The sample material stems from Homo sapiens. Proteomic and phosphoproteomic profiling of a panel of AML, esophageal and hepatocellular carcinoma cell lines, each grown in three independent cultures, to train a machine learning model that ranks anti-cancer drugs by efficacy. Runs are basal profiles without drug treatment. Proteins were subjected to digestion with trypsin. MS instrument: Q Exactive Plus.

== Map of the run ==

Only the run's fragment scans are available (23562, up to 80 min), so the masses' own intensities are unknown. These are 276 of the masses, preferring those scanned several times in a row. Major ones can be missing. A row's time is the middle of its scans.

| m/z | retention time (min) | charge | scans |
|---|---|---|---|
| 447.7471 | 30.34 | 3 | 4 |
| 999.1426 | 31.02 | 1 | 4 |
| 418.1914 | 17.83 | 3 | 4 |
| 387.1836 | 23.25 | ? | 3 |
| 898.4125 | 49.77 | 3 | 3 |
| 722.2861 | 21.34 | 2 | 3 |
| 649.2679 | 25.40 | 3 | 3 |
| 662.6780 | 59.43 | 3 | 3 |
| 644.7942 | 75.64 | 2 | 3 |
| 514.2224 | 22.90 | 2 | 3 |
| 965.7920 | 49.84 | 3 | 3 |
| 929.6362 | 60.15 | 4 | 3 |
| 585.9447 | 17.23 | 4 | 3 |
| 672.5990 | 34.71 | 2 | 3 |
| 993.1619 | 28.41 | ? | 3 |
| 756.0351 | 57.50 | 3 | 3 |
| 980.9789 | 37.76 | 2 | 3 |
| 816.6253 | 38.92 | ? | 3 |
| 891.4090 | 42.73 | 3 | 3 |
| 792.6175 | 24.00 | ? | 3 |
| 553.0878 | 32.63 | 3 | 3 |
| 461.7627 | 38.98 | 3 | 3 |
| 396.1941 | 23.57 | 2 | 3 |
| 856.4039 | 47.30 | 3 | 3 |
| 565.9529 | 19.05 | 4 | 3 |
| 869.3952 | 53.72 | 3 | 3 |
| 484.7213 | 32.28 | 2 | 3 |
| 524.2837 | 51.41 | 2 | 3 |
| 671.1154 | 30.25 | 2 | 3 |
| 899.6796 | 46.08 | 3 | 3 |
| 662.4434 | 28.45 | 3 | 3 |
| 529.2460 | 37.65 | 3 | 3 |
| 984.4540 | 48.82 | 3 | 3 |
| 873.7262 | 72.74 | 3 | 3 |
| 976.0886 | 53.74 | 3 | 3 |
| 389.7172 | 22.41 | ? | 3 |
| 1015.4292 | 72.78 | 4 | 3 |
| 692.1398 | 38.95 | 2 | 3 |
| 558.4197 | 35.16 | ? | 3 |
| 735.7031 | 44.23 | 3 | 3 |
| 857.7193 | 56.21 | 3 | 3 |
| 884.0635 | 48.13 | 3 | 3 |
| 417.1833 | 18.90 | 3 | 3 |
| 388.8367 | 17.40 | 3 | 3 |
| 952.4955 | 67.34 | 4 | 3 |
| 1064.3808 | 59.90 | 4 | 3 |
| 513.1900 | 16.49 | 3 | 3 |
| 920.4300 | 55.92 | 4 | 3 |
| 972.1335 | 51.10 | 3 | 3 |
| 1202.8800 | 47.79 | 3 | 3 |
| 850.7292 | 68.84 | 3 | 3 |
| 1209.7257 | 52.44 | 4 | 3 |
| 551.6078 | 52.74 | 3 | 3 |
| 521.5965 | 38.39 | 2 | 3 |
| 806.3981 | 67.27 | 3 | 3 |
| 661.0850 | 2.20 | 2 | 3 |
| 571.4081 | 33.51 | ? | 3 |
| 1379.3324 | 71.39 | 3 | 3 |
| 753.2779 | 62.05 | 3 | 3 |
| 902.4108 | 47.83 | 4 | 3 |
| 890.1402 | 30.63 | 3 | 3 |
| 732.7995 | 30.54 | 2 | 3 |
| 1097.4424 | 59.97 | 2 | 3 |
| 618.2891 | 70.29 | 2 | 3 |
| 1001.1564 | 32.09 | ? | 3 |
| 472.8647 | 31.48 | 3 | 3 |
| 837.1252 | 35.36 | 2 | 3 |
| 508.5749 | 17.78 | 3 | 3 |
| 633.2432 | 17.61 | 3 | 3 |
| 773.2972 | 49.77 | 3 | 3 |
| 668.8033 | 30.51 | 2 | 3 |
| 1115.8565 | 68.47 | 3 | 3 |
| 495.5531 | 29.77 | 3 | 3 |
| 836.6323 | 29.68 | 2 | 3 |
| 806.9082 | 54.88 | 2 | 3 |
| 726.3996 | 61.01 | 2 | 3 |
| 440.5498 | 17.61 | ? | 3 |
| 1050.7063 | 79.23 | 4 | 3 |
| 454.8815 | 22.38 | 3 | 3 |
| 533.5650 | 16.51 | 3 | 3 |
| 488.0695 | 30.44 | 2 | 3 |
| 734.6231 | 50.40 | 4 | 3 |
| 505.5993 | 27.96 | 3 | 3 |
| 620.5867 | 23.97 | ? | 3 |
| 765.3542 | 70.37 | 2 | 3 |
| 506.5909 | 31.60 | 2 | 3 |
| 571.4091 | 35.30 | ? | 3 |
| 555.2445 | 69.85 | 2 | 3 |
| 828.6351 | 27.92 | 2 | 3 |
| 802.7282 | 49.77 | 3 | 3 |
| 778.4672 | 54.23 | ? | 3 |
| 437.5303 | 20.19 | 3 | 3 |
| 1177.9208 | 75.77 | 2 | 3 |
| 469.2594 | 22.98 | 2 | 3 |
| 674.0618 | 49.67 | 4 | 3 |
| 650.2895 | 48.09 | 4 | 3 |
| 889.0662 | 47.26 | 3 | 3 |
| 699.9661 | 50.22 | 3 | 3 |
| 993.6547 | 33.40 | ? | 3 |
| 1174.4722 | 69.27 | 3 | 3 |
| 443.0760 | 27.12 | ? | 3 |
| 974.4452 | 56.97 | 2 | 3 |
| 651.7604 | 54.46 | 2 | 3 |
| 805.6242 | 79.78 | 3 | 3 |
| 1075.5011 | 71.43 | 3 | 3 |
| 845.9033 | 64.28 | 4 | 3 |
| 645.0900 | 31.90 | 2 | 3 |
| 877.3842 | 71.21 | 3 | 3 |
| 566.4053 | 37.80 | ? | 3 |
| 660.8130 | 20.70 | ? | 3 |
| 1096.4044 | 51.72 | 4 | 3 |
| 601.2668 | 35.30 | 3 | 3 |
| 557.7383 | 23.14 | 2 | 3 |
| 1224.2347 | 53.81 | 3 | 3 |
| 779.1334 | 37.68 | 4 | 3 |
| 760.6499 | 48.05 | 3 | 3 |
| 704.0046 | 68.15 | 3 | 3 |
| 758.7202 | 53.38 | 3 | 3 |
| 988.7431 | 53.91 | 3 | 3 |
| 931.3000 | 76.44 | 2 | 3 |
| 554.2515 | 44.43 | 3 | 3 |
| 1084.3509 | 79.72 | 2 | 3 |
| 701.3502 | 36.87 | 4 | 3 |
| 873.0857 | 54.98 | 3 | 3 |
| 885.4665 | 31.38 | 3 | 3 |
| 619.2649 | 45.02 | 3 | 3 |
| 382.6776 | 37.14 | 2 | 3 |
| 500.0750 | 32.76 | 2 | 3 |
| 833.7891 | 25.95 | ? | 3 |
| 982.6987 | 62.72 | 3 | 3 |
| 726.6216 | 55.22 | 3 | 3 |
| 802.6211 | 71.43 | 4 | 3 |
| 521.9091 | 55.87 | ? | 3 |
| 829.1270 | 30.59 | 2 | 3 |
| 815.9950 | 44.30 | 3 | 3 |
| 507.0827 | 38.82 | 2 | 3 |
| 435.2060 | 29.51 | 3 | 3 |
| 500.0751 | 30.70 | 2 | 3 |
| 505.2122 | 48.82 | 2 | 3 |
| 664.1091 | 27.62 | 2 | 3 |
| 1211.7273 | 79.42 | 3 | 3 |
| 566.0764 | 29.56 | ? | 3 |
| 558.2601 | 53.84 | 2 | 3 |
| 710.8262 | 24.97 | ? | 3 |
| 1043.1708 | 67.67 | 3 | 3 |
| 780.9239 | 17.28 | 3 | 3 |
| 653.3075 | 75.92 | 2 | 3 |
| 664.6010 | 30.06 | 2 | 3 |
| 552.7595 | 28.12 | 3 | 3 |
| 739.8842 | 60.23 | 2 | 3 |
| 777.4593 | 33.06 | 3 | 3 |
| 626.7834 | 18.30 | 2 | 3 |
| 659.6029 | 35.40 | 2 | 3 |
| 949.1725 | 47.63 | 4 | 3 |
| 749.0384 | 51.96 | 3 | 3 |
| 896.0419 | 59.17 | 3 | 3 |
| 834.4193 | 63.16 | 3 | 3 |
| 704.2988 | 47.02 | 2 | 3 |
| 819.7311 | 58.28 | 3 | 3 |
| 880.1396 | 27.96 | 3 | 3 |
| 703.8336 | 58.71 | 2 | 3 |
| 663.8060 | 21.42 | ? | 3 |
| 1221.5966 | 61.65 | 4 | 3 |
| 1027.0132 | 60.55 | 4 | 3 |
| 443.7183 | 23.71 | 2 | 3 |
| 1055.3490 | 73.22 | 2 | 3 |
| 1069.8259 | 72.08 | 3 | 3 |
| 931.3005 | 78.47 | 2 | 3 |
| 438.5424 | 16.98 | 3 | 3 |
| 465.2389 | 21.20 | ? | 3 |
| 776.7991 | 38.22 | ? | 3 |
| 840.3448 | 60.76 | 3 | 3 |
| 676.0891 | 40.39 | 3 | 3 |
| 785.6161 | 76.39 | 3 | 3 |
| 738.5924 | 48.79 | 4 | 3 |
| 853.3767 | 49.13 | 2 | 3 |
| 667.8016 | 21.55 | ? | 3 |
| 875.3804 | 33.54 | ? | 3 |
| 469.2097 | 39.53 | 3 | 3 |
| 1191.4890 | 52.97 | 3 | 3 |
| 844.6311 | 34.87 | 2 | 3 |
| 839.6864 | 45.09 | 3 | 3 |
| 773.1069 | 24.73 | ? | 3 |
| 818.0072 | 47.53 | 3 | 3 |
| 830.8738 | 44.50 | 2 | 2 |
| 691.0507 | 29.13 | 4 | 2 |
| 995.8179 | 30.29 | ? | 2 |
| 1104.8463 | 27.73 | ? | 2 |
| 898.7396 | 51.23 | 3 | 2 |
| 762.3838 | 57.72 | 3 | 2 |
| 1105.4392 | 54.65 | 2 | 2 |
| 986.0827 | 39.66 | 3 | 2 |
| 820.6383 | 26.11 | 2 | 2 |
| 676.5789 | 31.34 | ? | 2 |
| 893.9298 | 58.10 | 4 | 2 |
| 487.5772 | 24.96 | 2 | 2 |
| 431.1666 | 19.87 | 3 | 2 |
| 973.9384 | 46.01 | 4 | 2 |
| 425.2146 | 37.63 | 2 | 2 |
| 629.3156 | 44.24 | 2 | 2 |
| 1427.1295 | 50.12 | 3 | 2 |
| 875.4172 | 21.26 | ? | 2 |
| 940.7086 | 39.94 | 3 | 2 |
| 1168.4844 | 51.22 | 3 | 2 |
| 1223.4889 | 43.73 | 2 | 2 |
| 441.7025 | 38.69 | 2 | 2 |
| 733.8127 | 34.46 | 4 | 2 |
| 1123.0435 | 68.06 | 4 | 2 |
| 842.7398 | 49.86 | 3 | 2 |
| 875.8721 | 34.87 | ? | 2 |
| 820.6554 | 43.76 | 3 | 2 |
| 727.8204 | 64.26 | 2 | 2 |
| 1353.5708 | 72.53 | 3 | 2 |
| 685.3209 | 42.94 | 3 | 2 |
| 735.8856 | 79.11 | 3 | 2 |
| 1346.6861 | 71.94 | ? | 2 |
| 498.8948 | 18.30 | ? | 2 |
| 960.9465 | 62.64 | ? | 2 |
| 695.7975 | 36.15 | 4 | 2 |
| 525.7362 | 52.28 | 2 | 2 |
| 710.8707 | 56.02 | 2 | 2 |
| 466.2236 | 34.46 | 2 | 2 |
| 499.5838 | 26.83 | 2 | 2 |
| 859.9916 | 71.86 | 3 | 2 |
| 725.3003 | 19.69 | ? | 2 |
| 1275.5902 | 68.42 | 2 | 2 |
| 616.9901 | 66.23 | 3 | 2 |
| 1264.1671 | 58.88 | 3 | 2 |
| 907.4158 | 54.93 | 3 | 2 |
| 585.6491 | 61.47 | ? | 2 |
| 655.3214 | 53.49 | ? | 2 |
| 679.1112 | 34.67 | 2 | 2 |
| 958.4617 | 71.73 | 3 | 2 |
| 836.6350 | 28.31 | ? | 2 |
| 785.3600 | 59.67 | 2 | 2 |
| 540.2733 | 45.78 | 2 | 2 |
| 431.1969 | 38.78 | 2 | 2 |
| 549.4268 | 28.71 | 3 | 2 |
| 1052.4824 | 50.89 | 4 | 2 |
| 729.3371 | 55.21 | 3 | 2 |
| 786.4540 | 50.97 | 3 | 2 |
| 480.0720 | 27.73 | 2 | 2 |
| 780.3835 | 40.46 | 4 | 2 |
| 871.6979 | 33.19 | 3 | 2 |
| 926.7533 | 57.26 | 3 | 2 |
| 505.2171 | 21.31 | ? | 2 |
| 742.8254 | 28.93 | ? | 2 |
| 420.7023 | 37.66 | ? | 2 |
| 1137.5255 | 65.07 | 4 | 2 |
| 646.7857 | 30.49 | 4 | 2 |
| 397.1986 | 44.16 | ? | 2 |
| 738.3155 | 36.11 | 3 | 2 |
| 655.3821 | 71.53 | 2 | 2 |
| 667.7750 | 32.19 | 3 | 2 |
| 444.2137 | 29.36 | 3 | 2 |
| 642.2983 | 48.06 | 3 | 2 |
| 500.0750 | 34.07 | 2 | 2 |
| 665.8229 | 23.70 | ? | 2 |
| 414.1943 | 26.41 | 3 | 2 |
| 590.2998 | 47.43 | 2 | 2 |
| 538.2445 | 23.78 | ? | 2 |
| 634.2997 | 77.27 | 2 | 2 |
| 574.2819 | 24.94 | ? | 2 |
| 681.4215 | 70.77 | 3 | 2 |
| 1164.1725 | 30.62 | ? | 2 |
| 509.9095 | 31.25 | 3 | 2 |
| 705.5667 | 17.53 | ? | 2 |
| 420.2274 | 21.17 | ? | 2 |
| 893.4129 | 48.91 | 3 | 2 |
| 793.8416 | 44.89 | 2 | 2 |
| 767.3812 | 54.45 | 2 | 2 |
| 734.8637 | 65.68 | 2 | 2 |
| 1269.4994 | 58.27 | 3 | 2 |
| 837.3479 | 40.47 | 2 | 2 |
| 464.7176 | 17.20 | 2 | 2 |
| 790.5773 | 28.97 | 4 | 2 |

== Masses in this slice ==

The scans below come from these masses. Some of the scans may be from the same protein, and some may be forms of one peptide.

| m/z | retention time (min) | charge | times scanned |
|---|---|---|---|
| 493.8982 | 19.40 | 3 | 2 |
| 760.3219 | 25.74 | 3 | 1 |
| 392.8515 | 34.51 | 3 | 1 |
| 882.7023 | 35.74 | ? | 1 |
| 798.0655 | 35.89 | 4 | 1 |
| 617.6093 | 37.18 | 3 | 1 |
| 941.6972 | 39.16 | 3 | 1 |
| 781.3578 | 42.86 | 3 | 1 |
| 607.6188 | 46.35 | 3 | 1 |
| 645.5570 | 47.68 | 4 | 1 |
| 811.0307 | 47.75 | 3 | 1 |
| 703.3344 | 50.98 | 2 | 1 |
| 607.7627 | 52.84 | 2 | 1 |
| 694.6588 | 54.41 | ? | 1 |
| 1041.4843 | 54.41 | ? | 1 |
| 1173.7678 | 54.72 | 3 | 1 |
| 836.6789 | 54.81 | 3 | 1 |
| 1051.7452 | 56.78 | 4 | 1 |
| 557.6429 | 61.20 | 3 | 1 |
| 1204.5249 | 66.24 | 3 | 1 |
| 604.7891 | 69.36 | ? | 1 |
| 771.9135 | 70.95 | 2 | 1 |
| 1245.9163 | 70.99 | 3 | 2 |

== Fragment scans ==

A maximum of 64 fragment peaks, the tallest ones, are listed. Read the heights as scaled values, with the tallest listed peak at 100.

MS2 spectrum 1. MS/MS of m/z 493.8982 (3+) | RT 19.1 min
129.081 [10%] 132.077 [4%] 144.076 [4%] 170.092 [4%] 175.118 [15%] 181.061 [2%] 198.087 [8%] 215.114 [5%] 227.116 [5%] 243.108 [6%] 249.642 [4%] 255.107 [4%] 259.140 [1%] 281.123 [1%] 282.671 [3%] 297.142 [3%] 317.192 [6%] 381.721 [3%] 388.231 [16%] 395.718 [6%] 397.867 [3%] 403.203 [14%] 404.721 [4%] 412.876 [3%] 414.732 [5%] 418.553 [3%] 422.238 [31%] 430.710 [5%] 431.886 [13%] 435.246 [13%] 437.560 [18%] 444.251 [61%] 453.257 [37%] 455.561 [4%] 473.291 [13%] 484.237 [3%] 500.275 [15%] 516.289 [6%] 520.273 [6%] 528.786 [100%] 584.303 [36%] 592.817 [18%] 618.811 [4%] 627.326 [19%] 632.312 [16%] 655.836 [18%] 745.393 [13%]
Matched peaks: none
Best hit: no peptide assigned

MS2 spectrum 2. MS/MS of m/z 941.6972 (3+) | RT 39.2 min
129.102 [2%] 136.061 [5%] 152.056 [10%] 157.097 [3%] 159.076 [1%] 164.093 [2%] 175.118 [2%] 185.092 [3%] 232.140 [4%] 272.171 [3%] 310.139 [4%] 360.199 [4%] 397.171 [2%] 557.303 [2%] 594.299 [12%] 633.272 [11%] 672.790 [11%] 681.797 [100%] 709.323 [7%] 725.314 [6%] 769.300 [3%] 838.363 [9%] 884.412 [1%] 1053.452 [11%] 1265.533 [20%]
Matched peaks:
y1 175.118
y2 232.140
y3 360.199
y5 594.299
y6 709.323
y7 838.363
y9 1053.452
y11 1265.533
y11^2 633.272
y12^2 681.797
y13^2 725.314
b2 159.076
y12-18^2 672.790
internal-SP-28 157.097
internal-SP 185.092
internal-PPD 310.139
internal-SPPD 397.171
Best hit: GTS(+79.97)DSSSGNVSEGESPPDSQEDSFQGR, 25%; GTSDS(+79.97)SSGNVSEGESPPDSQEDSFQGR, 15%; GTSDSSSGNVS(+79.97)EGESPPDSQEDSFQGR, 15%; GTSDSS(+79.97)SGNVSEGESPPDSQEDSFQGR, 15%

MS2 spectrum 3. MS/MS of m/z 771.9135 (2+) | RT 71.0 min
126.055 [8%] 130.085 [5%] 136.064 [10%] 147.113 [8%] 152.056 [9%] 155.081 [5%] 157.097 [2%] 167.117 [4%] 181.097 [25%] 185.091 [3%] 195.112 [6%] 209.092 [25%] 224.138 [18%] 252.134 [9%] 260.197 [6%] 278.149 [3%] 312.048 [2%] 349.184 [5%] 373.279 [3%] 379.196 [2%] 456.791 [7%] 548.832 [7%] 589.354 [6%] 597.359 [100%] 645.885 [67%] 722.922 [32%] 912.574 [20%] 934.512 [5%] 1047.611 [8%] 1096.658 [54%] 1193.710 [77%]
Matched peaks:
y1 147.113
y2 260.197
y3 373.279
y5 589.354
y8 912.574
y8^2 456.791
y10 1096.658
y10^2 548.832
y11 1193.710
y11^2 597.359
y12^2 645.885
y1-17 130.085
b2-98 155.081
b3-98 252.134
b4-98 349.184
precursor-98^2 722.922
internal-PS-28 157.097
internal-PP-28 167.117
internal-PS 185.091
internal-PP 195.112
internal-PPPS 379.196
Best hit: AT(+79.97)PPPSPLLSELLK, 99%

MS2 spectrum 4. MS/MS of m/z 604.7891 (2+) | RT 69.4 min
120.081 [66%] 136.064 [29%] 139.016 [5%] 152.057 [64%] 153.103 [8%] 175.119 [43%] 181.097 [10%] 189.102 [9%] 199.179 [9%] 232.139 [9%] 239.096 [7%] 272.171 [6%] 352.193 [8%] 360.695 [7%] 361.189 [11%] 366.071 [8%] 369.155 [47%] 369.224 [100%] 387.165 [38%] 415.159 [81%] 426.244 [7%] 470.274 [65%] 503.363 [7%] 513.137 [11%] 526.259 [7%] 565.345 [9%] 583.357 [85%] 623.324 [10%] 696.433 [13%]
Matched peaks:
y1 175.119
y2 272.171
y3 369.224
y4 470.274
y5 583.357
y6 696.433
b3 366.071
b4 513.137
y3-17 352.193
y5-18 565.345
b4-98 415.159
F immonium 120.081
Best hit: (-17.03)-QSS(+79.97)FILTPPR, 75%; (-17.03)-QS(+79.97)SFILTPPR, 25%

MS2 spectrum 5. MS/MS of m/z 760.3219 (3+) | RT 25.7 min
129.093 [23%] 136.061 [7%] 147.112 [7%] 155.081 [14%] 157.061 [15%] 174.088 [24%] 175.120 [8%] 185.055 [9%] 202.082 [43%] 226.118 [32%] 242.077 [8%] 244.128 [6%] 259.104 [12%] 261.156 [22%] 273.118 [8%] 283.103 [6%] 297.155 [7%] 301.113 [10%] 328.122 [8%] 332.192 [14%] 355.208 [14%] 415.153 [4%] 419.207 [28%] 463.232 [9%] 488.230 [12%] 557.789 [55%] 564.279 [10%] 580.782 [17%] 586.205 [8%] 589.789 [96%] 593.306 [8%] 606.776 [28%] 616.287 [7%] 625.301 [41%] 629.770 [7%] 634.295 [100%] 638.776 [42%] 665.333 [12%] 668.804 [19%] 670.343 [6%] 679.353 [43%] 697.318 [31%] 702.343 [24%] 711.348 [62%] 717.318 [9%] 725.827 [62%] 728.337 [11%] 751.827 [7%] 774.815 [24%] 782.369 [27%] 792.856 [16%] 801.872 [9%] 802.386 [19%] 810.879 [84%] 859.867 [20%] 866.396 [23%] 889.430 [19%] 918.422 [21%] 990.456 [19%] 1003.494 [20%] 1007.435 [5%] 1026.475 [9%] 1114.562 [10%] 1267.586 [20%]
Matched peaks:
y1 147.112
y2 261.156
y3 332.192
y4 463.232
y5 564.279
y6 665.333
y7 802.386
y9 1026.475
y12 1267.586
y12^2 634.295
y15^2 774.815
y17^2 859.867
b2 202.082
b3 259.104
y2-17 244.128
y13-98^2 668.804
y14-98^2 697.318
y15-98^2 725.827
y16-98^2 782.369
y17-98^2 810.879
y19-98^2 918.422
y21-98^2 990.456
b2-17 185.055
b3-17 242.077
b4-18 328.122
b5-18 415.153
a2 174.088
internal-PG 155.081
internal-SQG 273.118
Best hit: NSGSSQGLGGS(+79.97)PGSHSHTTMANK, 99%

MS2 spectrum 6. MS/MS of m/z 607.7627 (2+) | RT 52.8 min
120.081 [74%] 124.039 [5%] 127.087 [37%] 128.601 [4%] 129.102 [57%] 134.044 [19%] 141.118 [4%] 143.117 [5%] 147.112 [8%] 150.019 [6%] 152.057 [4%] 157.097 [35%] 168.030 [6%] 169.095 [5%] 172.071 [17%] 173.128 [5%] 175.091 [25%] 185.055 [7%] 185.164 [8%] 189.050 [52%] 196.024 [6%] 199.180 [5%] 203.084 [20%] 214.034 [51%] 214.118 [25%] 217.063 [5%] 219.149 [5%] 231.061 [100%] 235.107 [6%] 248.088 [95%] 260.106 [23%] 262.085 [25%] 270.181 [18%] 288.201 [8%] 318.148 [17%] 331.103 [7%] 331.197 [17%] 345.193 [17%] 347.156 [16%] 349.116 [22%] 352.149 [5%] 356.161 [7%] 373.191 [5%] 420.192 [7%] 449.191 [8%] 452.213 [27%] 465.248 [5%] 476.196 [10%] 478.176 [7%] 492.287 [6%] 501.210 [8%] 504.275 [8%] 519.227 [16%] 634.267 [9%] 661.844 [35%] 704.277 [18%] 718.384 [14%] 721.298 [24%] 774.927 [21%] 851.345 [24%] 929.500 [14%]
Matched peaks:
y1 134.044
y2 248.088
y3 347.156
b2 203.084
b3 260.106
b4 373.191
b6 634.267
b7 721.298
y2-17 231.061
b7-17 704.277
b8-17 851.345
a2 175.091
a4 345.193
internal-GIM(+15.99) 318.148
internal-M(+15.99)NS-18 331.103
internal-M(+15.99)NS 349.116
internal-MGIM(+15.99) 449.191
F immonium 120.081
Best hit: AMGIM(+15.99)NSFVND, 99%

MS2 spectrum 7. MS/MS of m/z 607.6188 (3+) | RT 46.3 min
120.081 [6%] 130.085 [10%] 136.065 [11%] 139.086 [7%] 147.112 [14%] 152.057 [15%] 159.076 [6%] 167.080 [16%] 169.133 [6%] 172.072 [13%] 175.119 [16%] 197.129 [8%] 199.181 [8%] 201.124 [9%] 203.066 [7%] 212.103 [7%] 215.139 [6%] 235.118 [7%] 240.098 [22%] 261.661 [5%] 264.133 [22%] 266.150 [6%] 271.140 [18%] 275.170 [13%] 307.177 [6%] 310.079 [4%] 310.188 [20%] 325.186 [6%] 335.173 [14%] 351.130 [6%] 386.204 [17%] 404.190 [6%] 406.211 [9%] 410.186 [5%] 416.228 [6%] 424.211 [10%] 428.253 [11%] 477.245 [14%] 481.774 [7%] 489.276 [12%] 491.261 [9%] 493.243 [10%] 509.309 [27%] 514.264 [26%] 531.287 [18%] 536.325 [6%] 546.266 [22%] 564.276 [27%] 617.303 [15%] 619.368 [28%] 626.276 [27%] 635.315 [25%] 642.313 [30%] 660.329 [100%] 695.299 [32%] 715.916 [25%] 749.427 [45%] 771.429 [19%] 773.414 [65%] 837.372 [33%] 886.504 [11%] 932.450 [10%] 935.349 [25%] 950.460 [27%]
Matched peaks:
y1 147.112
y2 275.170
y4 531.287
y4^2 266.150
y5 660.329
y6 773.414
y7 886.504
b3 310.079
b10 935.349
y1-17 130.085
y3-17 386.204
y4-17 514.264
y5-18 642.313
b3-98 212.103
b5-98 406.211
b6-98 477.245
b7-98 564.276
b8-98 635.315
b10-98 837.372
b11-98 950.460
internal-AS 159.076
internal-SD 203.066
Best hit: AAS(+79.97)PPASASDLIEQQQK, 95%

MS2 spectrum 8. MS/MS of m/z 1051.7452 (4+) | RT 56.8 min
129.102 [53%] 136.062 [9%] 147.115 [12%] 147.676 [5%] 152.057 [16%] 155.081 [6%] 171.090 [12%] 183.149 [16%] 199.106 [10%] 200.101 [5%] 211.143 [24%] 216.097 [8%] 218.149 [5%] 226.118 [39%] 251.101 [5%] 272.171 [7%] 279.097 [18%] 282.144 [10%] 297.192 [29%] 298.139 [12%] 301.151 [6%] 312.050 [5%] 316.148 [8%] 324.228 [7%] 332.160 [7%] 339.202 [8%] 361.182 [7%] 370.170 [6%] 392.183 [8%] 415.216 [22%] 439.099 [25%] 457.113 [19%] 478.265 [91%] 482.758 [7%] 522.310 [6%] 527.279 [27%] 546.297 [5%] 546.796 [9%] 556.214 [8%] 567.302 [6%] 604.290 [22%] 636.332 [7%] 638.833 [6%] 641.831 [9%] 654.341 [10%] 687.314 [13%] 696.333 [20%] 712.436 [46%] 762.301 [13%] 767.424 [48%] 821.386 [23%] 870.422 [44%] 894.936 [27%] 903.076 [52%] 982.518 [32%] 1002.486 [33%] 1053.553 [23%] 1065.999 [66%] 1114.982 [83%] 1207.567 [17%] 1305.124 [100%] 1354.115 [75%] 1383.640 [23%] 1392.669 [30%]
Matched peaks:
y1 147.115
y2 218.149
y4 478.265
y7 821.386
y25^2 1354.115
y25^3 903.076
b2 211.143
b3 324.228
b6 654.341
b7 767.424
b9 982.518
b10 1053.553
y1-18 129.102
y25-98^2 1305.124
b6-18 636.332
a2 183.149
internal-PPS 282.144
internal-DSL-18 298.139
internal-AQT 301.151
internal-DSL 316.148
internal-FSP 332.160
internal-PIQ 339.202
Best hit: IPIQDSLSQAQTSQPPS(+79.97)PQVFSPGSSNSRPPSPMDPYAK, 45%; IPIQDSLSQAQTSQPPSPQVFS(+79.97)PGSSNSRPPSPMDPYAK, 20%; IPIQDSLSQAQTSQPPSPQVFSPGSSNSRPPS(+79.97)PMDPYAK, 15%

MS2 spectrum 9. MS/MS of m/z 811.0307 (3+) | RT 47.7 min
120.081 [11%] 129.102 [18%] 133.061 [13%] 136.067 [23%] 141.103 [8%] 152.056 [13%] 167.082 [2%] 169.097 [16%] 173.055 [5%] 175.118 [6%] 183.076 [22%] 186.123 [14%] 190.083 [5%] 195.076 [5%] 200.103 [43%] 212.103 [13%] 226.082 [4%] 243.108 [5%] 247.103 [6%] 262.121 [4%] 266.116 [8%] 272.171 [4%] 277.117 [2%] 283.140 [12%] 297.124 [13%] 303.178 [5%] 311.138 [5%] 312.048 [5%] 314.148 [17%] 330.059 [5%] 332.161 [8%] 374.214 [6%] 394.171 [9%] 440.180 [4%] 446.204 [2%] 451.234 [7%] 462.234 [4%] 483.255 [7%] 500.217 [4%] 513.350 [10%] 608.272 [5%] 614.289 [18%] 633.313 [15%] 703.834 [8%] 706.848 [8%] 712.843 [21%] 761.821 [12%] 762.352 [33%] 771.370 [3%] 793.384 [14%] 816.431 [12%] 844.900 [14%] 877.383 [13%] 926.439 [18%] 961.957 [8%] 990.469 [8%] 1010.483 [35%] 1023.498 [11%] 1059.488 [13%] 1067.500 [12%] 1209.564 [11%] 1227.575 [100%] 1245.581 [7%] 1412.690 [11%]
Matched peaks:
y1 175.118
y3 303.178
y4 374.214
y7 633.313
y8 762.352
y9 877.383
y10 990.469
b2 200.103
b3 314.148
y13-98 1227.575
y13-98^2 614.289
y15-98 1412.690
y15-98^2 706.848
y16-98^2 771.370
y17-98^2 844.900
y18-98^2 926.439
y19-98^2 961.957
y20-98^2 1010.483
y21-98^2 1067.500
b2-17 183.076
b3-17 297.124
b4-17 394.171
internal-PA-28 141.103
internal-PA 169.097
internal-GK 186.123
internal-NP 212.103
internal-QN 243.108
internal-FE 277.117
internal-NPA 283.140
internal-YF 311.138
internal-PAY 332.161
internal-YFE 440.180
internal-NPAY 446.204
internal-FEGK 462.234
internal-PAYFE 608.272
F immonium 120.081
Best hit: AQNPAYFEGKPAS(+79.97)LDEGAMAGAR, 99%

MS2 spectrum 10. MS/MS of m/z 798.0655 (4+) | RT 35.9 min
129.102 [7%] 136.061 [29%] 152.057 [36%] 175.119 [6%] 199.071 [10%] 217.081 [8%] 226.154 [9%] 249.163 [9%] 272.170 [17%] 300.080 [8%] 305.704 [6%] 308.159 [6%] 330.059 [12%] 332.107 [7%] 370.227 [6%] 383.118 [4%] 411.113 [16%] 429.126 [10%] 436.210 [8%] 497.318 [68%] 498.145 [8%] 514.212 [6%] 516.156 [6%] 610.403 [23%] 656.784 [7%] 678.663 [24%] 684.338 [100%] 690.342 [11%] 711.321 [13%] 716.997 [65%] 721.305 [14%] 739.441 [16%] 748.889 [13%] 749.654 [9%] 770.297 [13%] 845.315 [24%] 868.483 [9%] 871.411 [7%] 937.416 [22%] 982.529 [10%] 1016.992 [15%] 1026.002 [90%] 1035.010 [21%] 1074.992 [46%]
Matched peaks:
y1 175.119
y2 272.170
y4 497.318
y4^2 249.163
y5 610.403
y5^2 305.704
y6 739.441
y6^2 370.227
y7 868.483
y8 982.529
y18^3 749.654
y18-98^2 1074.992
b5-98 514.212
b8-98 845.315
internal-DSE 332.107
Best hit: IS(+79.97)DSESEDPPRHQAS(+79.97)DS(+79.97)ENEELPKPR, 35%; ISDS(+79.97)ESEDPPRHQAS(+79.97)DS(+79.97)ENEELPKPR, 30%; ISDSES(+79.97)EDPPRHQAS(+79.97)DS(+79.97)ENEELPKPR, 15%

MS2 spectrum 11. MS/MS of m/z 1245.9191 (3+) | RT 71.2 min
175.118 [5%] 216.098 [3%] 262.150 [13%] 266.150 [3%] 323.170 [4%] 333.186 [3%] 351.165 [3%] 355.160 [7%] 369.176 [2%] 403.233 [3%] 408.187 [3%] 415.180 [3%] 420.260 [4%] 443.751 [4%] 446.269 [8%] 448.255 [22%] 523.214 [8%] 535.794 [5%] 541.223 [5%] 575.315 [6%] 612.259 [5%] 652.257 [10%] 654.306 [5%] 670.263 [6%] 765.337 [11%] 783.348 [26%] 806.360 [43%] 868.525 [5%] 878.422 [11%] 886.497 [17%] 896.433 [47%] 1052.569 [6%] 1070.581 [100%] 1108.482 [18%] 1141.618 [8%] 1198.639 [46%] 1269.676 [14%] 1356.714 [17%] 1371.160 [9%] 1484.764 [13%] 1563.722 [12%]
Matched peaks:
y1 175.118
y2 262.150
y3 333.186
y4 446.269
y5 575.315
y8 886.497
y8^2 443.751
y10 1070.581
y10^2 535.794
y11 1141.618
y12 1198.639
y13 1269.676
y14 1356.714
y16 1484.764
y10-18 1052.569
b4-18 369.176
b6-18 541.223
b7-18 670.263
b8-18 783.348
b9-18 896.433
internal-GAS 216.098
internal-PEQ 355.160
internal-LGDE 415.180
internal-PEQQE 612.259
Best hit: EGSLGDELLPLGYS(+79.97)EPEQQEGASAGAPSPTLELASR, 50%; EGS(+79.97)LGDELLPLGYSEPEQQEGASAGAPSPTLELASR, 30%; EGSLGDELLPLGY(+79.97)SEPEQQEGASAGAPSPTLELASR, 10%

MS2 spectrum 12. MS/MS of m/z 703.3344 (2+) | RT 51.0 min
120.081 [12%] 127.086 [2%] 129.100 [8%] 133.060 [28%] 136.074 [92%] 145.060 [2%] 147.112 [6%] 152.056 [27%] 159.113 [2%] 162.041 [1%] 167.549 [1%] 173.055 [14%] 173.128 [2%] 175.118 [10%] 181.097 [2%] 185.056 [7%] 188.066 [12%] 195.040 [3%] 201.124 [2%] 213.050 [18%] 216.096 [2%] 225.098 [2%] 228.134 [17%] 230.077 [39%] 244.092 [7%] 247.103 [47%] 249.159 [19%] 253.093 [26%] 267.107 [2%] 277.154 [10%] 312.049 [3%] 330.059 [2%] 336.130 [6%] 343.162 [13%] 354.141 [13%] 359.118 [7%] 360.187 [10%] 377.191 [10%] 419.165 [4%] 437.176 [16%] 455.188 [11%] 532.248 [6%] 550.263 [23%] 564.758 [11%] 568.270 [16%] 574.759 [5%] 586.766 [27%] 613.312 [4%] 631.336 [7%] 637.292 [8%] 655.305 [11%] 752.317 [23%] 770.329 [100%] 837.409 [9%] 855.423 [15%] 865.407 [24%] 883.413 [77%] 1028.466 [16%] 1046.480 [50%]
Matched peaks:
y1 133.060
y2 247.103
y3 360.187
b2 253.093
b3 354.141
b4 455.188
b5 568.270
b6 655.305
b7 770.329
b8 883.413
b9 1046.480
y2-17 230.077
y3-17 343.162
b3-18 336.130
b4-18 437.176
b5-18 550.263
b6-18 637.292
b7-18 752.317
b8-18 865.407
b9-18 1028.466
a2 225.098
a8 855.423
internal-LS-28 173.128
internal-LS 201.124
internal-LN 228.134
internal-IY-28 249.159
internal-IY 277.154
Y immonium 136.074
Best hit: DHTTLSDIYLNN, 99%

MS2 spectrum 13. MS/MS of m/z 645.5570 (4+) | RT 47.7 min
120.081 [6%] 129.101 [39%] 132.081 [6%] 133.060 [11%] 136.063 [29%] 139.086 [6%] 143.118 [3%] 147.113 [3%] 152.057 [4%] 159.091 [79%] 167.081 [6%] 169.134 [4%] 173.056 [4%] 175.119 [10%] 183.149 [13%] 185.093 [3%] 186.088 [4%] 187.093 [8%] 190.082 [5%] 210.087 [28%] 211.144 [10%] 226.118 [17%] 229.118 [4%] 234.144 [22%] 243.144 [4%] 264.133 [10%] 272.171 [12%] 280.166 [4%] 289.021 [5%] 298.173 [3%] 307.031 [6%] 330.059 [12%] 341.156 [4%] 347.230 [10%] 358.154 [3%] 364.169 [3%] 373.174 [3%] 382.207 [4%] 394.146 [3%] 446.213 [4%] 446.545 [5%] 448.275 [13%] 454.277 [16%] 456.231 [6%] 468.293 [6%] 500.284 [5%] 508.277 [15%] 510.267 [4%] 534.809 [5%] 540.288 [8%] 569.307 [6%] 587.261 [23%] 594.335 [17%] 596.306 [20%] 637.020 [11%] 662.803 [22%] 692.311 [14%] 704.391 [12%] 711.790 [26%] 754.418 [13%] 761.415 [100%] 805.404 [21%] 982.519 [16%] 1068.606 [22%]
Matched peaks:
y1 147.113
y2 234.144
y3 347.230
y4 448.275
y7 704.391
y8 761.415
y11 1068.606
y11^2 534.809
y1-18 129.101
y12-98^2 569.307
internal-GGA 186.088
internal-WGN 358.154
W immonium 159.091
Best hit: GAWGNNMNSGLNKS(+79.97)PPLGGAQTISK, 80%; GAWGNNMNS(+79.97)GLNKSPPLGGAQTISK, 10%

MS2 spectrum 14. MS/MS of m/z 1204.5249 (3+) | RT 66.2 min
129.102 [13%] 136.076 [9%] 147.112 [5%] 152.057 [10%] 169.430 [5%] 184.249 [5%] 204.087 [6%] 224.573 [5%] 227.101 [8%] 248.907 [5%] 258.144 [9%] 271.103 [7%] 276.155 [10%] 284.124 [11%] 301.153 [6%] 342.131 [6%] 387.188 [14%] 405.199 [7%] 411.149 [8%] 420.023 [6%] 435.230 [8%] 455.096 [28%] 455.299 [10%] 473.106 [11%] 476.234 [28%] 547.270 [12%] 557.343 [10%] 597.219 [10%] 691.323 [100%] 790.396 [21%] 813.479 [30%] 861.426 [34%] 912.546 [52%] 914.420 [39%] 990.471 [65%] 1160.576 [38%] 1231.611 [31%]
Matched peaks:
y1 147.112
y2 276.155
y3 405.199
y4 476.234
y5 547.270
y7 691.323
y8 790.396
y9 861.426
y10 990.471
y12 1160.576
y13 1231.611
b4 455.299
b8 813.479
b9 912.546
y1-18 129.102
y2-18 258.144
y3-18 387.188
y19-98^2 914.420
internal-EP 227.101
Y immonium 136.076
Best hit: KNVLSSLAVYAEDS(+79.97)EPES(+79.97)DGEAGIEAVGSAAEEK, 60%; KNVLSSLAVY(+79.97)AEDSEPES(+79.97)DGEAGIEAVGSAAEEK, 25%; KNVLSSLAVY(+79.97)AEDS(+79.97)EPESDGEAGIEAVGSAAEEK, 5%

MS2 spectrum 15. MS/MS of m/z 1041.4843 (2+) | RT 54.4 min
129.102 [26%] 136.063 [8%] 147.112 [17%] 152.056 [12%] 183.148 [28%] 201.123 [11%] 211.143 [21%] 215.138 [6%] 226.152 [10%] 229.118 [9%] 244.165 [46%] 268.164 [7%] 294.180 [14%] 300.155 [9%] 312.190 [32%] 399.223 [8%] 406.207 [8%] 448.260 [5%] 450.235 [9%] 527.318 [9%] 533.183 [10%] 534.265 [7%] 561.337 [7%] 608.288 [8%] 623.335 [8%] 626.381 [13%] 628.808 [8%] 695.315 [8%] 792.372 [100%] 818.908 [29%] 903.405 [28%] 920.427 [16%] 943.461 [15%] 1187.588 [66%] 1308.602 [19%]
Matched peaks:
y1 147.112
y4 448.260
y5 608.288
y6 695.315
y7 792.372
y8 920.427
y11 1187.588
b2 229.118
y1-18 129.102
y8-17 903.405
y12-98^2 628.808
b6-18 623.335
a2 201.123
internal-PL-28 183.148
internal-PL 211.143
internal-LT 215.138
internal-PGI 268.164
internal-TPL-18 294.180
internal-TPL 312.190
internal-PLTS 399.223
internal-PSC(+57.02)GM 533.183
Best hit: EVTPLTSS(+79.97)PGIQPSC(+57.02)GMIK, 85%; EVT(+79.97)PLTSSPGIQPSC(+57.02)GMIK, 5%

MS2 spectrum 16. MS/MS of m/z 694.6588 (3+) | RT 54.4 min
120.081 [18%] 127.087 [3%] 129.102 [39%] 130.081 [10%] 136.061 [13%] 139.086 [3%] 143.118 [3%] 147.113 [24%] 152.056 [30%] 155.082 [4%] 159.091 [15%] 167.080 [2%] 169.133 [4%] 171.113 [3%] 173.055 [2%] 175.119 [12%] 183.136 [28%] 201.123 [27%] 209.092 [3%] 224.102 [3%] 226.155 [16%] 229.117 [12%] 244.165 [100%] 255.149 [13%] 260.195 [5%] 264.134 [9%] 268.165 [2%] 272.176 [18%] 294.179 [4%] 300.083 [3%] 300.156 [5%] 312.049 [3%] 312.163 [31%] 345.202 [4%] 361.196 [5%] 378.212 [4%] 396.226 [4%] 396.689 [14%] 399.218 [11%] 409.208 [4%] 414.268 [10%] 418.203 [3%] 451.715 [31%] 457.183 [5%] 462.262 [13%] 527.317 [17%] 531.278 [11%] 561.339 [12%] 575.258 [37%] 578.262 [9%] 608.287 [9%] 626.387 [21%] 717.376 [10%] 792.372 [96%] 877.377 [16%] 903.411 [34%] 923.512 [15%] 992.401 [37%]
Matched peaks:
y1 147.113
y2 260.195
y5 608.287
y7 792.372
y7^2 396.689
b2 229.117
y1-18 129.102
y8-17 903.411
y8-18^2 451.715
b4-18 409.208
a2 201.123
internal-PGI 268.165
internal-PGIQ 396.226
Best hit: EVTPLTSS(+79.97)PGIQPSC(+57.02)GMIK, 40%; EVT(+79.97)PLTSSPGIQPSC(+57.02)GMIK, 25%; EVTPLTS(+79.97)SPGIQPSC(+57.02)GMIK, 15%; EVTPLT(+79.97)SSPGIQPSC(+57.02)GMIK, 5%

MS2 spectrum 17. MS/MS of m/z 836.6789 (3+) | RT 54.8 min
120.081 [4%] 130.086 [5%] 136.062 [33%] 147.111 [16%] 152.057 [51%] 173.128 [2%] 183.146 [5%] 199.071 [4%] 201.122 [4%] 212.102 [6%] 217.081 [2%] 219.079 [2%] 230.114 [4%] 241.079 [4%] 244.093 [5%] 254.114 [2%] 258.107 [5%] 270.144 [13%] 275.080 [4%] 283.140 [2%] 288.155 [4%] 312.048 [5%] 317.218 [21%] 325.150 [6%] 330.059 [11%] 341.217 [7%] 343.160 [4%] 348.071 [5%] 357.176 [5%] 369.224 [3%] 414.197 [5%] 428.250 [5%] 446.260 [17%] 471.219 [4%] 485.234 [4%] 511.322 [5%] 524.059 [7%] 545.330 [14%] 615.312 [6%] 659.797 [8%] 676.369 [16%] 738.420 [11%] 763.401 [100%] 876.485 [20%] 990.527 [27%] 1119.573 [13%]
Matched peaks:
y1 147.111
y3 317.218
y4 446.260
y5 545.330
y6 676.369
y7 763.401
y8 876.485
y9 990.527
y10 1119.573
b3 288.155
y1-17 130.086
y4-18 428.250
y11-18^2 615.312
b3-18 270.144
b4-18 357.176
b5-18 471.219
internal-SL-28 173.128
internal-SL 201.122
internal-SM 219.079
internal-EQ-28 230.114
internal-EN 244.093
internal-EQ 258.107
internal-NC(+57.02) 275.080
internal-QENI 485.234
Best hit: SSLSNC(+57.02)NSDS(+79.97)EQENISMVEGLK, 35%; SSLSNC(+57.02)NS(+79.97)DSEQENISMVEGLK, 30%; SSLS(+79.97)NC(+57.02)NSDSEQENISMVEGLK, 15%

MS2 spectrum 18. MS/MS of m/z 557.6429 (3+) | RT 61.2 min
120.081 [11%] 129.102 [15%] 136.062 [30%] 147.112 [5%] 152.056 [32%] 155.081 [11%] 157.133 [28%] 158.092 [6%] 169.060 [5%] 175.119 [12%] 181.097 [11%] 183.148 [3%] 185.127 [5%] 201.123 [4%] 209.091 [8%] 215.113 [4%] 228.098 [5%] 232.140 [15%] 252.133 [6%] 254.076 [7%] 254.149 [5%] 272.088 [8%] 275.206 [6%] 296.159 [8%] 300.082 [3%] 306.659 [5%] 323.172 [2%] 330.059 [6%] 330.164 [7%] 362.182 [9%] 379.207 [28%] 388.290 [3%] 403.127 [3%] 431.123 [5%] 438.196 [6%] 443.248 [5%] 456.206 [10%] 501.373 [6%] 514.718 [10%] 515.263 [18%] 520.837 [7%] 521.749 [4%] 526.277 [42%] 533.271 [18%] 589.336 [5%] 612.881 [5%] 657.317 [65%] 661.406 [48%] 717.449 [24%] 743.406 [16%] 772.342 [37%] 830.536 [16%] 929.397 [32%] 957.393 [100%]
Compared with scan 3, the neutral mass is about 128.09 Da heavier. Shared peaks include scan 3's y1. Moved by the same mass, divided by the ion's charge: scan 3's y2 to 388.290 (y3 here), y3 to 501.373 (y4 here), y5 to 717.449 (y6 here), y8^2 to 520.837 (y9^2 here), y10^2 to 612.881 (y11^2 here).
Matched peaks:
y1 147.112
y2 275.206
y3 388.290
y4 501.373
y6 717.449
y7 830.536
y9^2 520.837
y11^2 612.881
y12^2 661.406
y1-18 129.102
b2-98 155.081
b3-98 252.133
b6-98 533.271
b8-98 743.406
internal-LSE 330.164
internal-LLSE 443.248
internal-PPPSPL 589.336
Best hit: AT(+79.97)PPPSPLLSELLKK, 99%

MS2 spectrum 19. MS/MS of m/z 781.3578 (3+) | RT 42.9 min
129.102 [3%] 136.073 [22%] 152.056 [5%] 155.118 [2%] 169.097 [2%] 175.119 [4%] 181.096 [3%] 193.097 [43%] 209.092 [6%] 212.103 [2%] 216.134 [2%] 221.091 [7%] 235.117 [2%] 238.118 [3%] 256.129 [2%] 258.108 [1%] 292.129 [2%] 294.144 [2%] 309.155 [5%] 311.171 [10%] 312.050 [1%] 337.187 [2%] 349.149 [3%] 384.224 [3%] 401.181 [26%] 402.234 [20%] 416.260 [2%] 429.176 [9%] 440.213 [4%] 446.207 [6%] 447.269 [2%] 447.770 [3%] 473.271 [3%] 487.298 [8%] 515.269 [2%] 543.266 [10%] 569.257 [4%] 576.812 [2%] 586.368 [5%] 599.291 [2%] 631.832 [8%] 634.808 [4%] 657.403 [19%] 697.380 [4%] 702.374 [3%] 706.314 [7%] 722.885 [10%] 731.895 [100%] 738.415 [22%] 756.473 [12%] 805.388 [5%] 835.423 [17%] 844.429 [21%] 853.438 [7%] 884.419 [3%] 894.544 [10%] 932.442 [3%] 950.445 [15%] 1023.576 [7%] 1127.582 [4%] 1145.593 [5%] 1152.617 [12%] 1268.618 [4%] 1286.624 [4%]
Matched peaks:
y4 402.234
y5 473.271
y8 738.415
b2 209.092
b4 429.176
y1-18 129.102
y2-18 216.134
y4-18 384.224
y13-98 1145.593
y18-98^2 844.429
y18-18^2 884.419
a2 181.096
a3 238.118
a4 401.181
internal-PAS 256.129
internal-PPN 309.155
internal-AAPA 311.171
internal-PPAA 337.187
internal-GYQ 349.149
internal-PGYQ 446.207
internal-PPNPH 543.266
Y immonium 136.073
Best hit: (-17.03)-QPGYQPPNPHPGPSS(+79.97)PPAAPASK, 70%; (-17.03)-QPGYQPPNPHPGPS(+79.97)SPPAAPASK, 15%

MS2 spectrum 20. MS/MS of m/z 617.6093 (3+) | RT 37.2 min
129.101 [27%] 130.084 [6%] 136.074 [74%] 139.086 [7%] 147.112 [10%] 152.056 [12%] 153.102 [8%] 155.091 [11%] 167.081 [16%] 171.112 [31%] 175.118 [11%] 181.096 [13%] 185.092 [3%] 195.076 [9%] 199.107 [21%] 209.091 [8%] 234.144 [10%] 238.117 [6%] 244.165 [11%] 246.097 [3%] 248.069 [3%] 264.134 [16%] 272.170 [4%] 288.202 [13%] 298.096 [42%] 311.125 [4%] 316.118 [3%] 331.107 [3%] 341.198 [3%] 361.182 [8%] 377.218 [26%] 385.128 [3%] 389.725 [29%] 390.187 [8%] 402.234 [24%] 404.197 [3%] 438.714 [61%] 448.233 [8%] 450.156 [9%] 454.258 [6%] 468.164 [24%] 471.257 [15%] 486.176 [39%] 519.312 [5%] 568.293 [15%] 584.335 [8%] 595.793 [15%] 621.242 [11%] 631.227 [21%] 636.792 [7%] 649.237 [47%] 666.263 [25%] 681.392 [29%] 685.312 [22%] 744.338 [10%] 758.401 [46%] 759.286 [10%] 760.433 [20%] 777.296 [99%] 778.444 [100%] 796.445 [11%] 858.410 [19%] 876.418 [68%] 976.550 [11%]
Matched peaks:
y1 147.112
y2 234.144
y4 402.234
y7^2 390.187
y8 876.418
y8^2 438.714
b2 298.096
b3 385.128
b4 486.176
b5 649.237
b6 777.296
y1-18 129.101
y5-98 471.257
y6-98 584.335
y7-98 681.392
y7-98^2 341.198
y8-98 778.444
y8-18 858.410
y8-98^2 389.725
y10-98 976.550
b4-18 468.164
b5-18 631.227
b5-18^2 316.118
b6-18 759.286
a5 621.242
internal-PT-28 171.112
internal-PT-18 181.096
internal-PT 199.107
internal-C(+57.02)S 248.069
Y immonium 136.074
Best hit: HC(+57.02)STYQPTPPLS(+79.97)PASK, 99%

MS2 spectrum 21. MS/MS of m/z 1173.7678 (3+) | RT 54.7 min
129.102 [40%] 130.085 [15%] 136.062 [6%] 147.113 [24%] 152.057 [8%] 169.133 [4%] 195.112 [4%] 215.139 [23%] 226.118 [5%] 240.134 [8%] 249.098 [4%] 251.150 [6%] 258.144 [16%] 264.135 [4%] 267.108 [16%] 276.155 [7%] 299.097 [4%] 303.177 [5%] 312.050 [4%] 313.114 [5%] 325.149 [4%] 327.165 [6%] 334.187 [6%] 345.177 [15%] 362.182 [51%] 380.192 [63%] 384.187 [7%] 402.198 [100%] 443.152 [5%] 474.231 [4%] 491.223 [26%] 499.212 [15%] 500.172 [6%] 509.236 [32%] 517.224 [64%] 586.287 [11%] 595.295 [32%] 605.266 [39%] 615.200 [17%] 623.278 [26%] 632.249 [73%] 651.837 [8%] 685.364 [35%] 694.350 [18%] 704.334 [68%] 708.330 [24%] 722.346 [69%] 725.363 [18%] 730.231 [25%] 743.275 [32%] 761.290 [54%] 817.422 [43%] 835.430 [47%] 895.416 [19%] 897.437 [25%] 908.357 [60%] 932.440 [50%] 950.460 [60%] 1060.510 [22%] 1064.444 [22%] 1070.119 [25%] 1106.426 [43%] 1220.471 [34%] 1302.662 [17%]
Matched peaks:
y1 147.113
y2 276.155
y3 443.152
y4 500.172
y5 615.200
y6 730.231
b3 380.192
b4 509.236
b5 623.278
b6 722.346
b7 835.430
b8 950.460
b12^2 725.363
y1-18 129.102
y1-17 130.085
y2-18 258.144
y3-98 345.177
y4-98 402.198
y5-98 517.224
y5-18^2 299.097
y6-98 632.249
y7-98 761.290
y8-98 908.357
b3-18 362.182
b4-18 491.223
b5-18 605.266
b6-18 704.334
b7-18 817.422
b8-18 932.440
b10-18^2 595.295
b11-18 1302.662
b11-18^2 651.837
b15-18^2 895.416
a2 215.139
a6 694.350
internal-HE-18 249.098
internal-LH 251.150
internal-HE 267.108
Best hit: ELHENVLDKELEENDS(+79.97)ENS(+79.97)EFEDDGS(+79.97)EK, 45%

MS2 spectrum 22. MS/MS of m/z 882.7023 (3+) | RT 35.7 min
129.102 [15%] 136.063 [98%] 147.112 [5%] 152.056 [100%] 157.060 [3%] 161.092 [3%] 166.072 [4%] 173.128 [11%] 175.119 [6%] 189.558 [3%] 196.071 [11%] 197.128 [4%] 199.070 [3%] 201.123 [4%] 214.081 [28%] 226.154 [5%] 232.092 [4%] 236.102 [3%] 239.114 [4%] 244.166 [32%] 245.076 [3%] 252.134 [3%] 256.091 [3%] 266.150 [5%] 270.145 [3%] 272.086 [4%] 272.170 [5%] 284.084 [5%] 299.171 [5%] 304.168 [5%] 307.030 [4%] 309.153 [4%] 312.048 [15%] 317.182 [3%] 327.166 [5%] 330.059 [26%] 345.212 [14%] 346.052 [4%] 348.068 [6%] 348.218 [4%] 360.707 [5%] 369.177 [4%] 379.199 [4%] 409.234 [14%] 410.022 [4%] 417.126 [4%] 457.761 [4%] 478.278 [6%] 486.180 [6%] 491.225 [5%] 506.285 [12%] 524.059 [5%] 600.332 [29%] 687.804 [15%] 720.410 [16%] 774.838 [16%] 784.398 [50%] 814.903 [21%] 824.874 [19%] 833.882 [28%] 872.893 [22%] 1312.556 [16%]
Matched peaks:
y1 147.112
y2 244.166
y3 345.212
y6 600.332
y13^2 687.804
y15^2 774.838
y17^2 872.893
b3 232.092
y1-18 129.102
y2-18 226.154
b3-18 214.081
b4-18 327.166
internal-PAT-18 252.134
internal-PAT 270.145
Best hit: GSSLSSESS(+79.97)PVSSPATNHSS(+79.97)PASTPK, 25%; GSSLSS(+79.97)ESSPVSSPATNHSS(+79.97)PASTPK, 15%; GSSLS(+79.97)SESSPVSSPATNHSS(+79.97)PASTPK, 15%; GSSLSSES(+79.97)SPVSSPATNHSS(+79.97)PASTPK, 10%

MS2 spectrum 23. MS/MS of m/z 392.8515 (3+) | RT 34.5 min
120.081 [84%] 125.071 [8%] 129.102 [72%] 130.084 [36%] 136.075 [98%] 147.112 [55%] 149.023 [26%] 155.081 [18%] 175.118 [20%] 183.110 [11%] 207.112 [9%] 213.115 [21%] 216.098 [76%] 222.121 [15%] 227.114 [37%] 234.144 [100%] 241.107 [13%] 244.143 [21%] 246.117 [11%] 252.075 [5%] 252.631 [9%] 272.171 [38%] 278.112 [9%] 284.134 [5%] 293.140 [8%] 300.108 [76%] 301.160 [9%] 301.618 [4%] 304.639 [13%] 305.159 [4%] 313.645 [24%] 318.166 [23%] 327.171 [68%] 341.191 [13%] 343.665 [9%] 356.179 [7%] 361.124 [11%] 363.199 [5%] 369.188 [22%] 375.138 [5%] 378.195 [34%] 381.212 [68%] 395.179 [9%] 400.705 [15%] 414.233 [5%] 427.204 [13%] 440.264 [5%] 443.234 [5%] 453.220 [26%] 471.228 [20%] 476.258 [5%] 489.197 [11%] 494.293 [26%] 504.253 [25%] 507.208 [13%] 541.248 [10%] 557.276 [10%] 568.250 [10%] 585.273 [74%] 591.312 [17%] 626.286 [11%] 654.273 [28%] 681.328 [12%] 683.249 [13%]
Matched peaks:
y1 147.112
y2 234.144
y3 381.212
y4 494.293
b3 301.160
b6 683.249
y1-18 129.102
y1-17 130.084
y3-18 363.199
y5-17 591.312
b2-17 227.114
b3-17 284.134
b5-98 471.228
b6-98 585.273
b6-98^2 293.140
b9-17^2 507.208
F immonium 120.081
Best hit: SRGS(+79.97)TNLFSK, 85%; SRGST(+79.97)NLFSK, 15%

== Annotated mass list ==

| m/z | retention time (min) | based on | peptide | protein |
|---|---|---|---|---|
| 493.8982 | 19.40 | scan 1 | unlabelled | - |
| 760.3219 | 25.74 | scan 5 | NSGSSQGLGGS(+79.97)PGSHSHTTMANK | SH3BP1 (or a close relative) |
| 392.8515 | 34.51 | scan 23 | SRGS(+79.97)TNLFSK (site uncertain) | MARK3 |
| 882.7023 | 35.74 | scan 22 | GSSLSSESS(+79.97)PVSSPATNHSS(+79.97)PASTPK (only a guess) | GSE1, if the peptide is right |
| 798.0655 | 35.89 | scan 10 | IS(+79.97)DSESEDPPRHQAS(+79.97)DS(+79.97)ENEELPKPR (site uncertain) | IWS1 |
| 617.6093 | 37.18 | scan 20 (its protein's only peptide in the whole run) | HC(+57.02)STYQPTPPLS(+79.97)PASK | SENP6 (rests on one peptide) |
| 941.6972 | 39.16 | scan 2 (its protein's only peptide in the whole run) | GTS(+79.97)DSSSGNVSEGESPPDSQEDSFQGR (only a guess) | PHF10, if the peptide is right (rests on one peptide) |
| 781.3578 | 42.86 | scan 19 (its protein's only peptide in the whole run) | (-17.03)-QPGYQPPNPHPGPSS(+79.97)PPAAPASK (site uncertain) | RPP25 (rests on one peptide) |
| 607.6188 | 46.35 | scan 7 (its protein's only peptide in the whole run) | AAS(+79.97)PPASASDLIEQQQK | STRIP1 (rests on one peptide) |
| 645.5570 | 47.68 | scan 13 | GAWGNNMNSGLNKS(+79.97)PPLGGAQTISK (site uncertain) | FLI1 |
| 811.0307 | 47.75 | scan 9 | AQNPAYFEGKPAS(+79.97)LDEGAMAGAR | IQSEC2 |
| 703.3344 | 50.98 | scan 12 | DHTTLSDIYLNN | SRGAP2 (or a close relative) |
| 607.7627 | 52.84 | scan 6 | AMGIM(+15.99)NSFVND | H2BC5 (or a close relative) |
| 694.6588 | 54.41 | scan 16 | EVTPLTSS(+79.97)PGIQPSC(+57.02)GMIK (site uncertain) | PSTPIP1 |
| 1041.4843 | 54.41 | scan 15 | EVTPLTSS(+79.97)PGIQPSC(+57.02)GMIK (site uncertain) | PSTPIP1 |
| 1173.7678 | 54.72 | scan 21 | ELHENVLDKELEENDS(+79.97)ENS(+79.97)EFEDDGS(+79.97)EK (only a guess) | HTATSF1, if the peptide is right |
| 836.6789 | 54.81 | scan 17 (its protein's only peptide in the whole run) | SSLSNC(+57.02)NSDS(+79.97)EQENISMVEGLK (site uncertain) | SHCBP1 (rests on one peptide) |
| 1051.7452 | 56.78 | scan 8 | IPIQDSLSQAQTSQPPS(+79.97)PQVFSPGSSNSRPPSPMDPYAK (only a guess) | KMT2C, if the peptide is right |
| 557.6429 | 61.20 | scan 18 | AT(+79.97)PPPSPLLSELLKK | BRD8 (or a close relative) |
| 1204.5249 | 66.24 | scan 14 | KNVLSSLAVYAEDS(+79.97)EPES(+79.97)DGEAGIEAVGSAAEEK (site uncertain) | SAP30BP |
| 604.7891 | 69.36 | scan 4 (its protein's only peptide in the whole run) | (-17.03)-QSS(+79.97)FILTPPR (site uncertain) | CENPL (rests on one peptide) |
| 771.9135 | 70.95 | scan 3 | AT(+79.97)PPPSPLLSELLK | BRD8 (or a close relative) |
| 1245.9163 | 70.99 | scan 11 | EGSLGDELLPLGYS(+79.97)EPEQQEGASAGAPSPTLELASR (site uncertain) | KCTD12 |

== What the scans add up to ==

- Scans 3 and 18: 2 peptides of Isoform 2 of Bromodomain-containing protein 8 (BRD8, Q9H0E9-2). These scans cover residues 263-277 of its 951 residues. Each could also come from a close relative.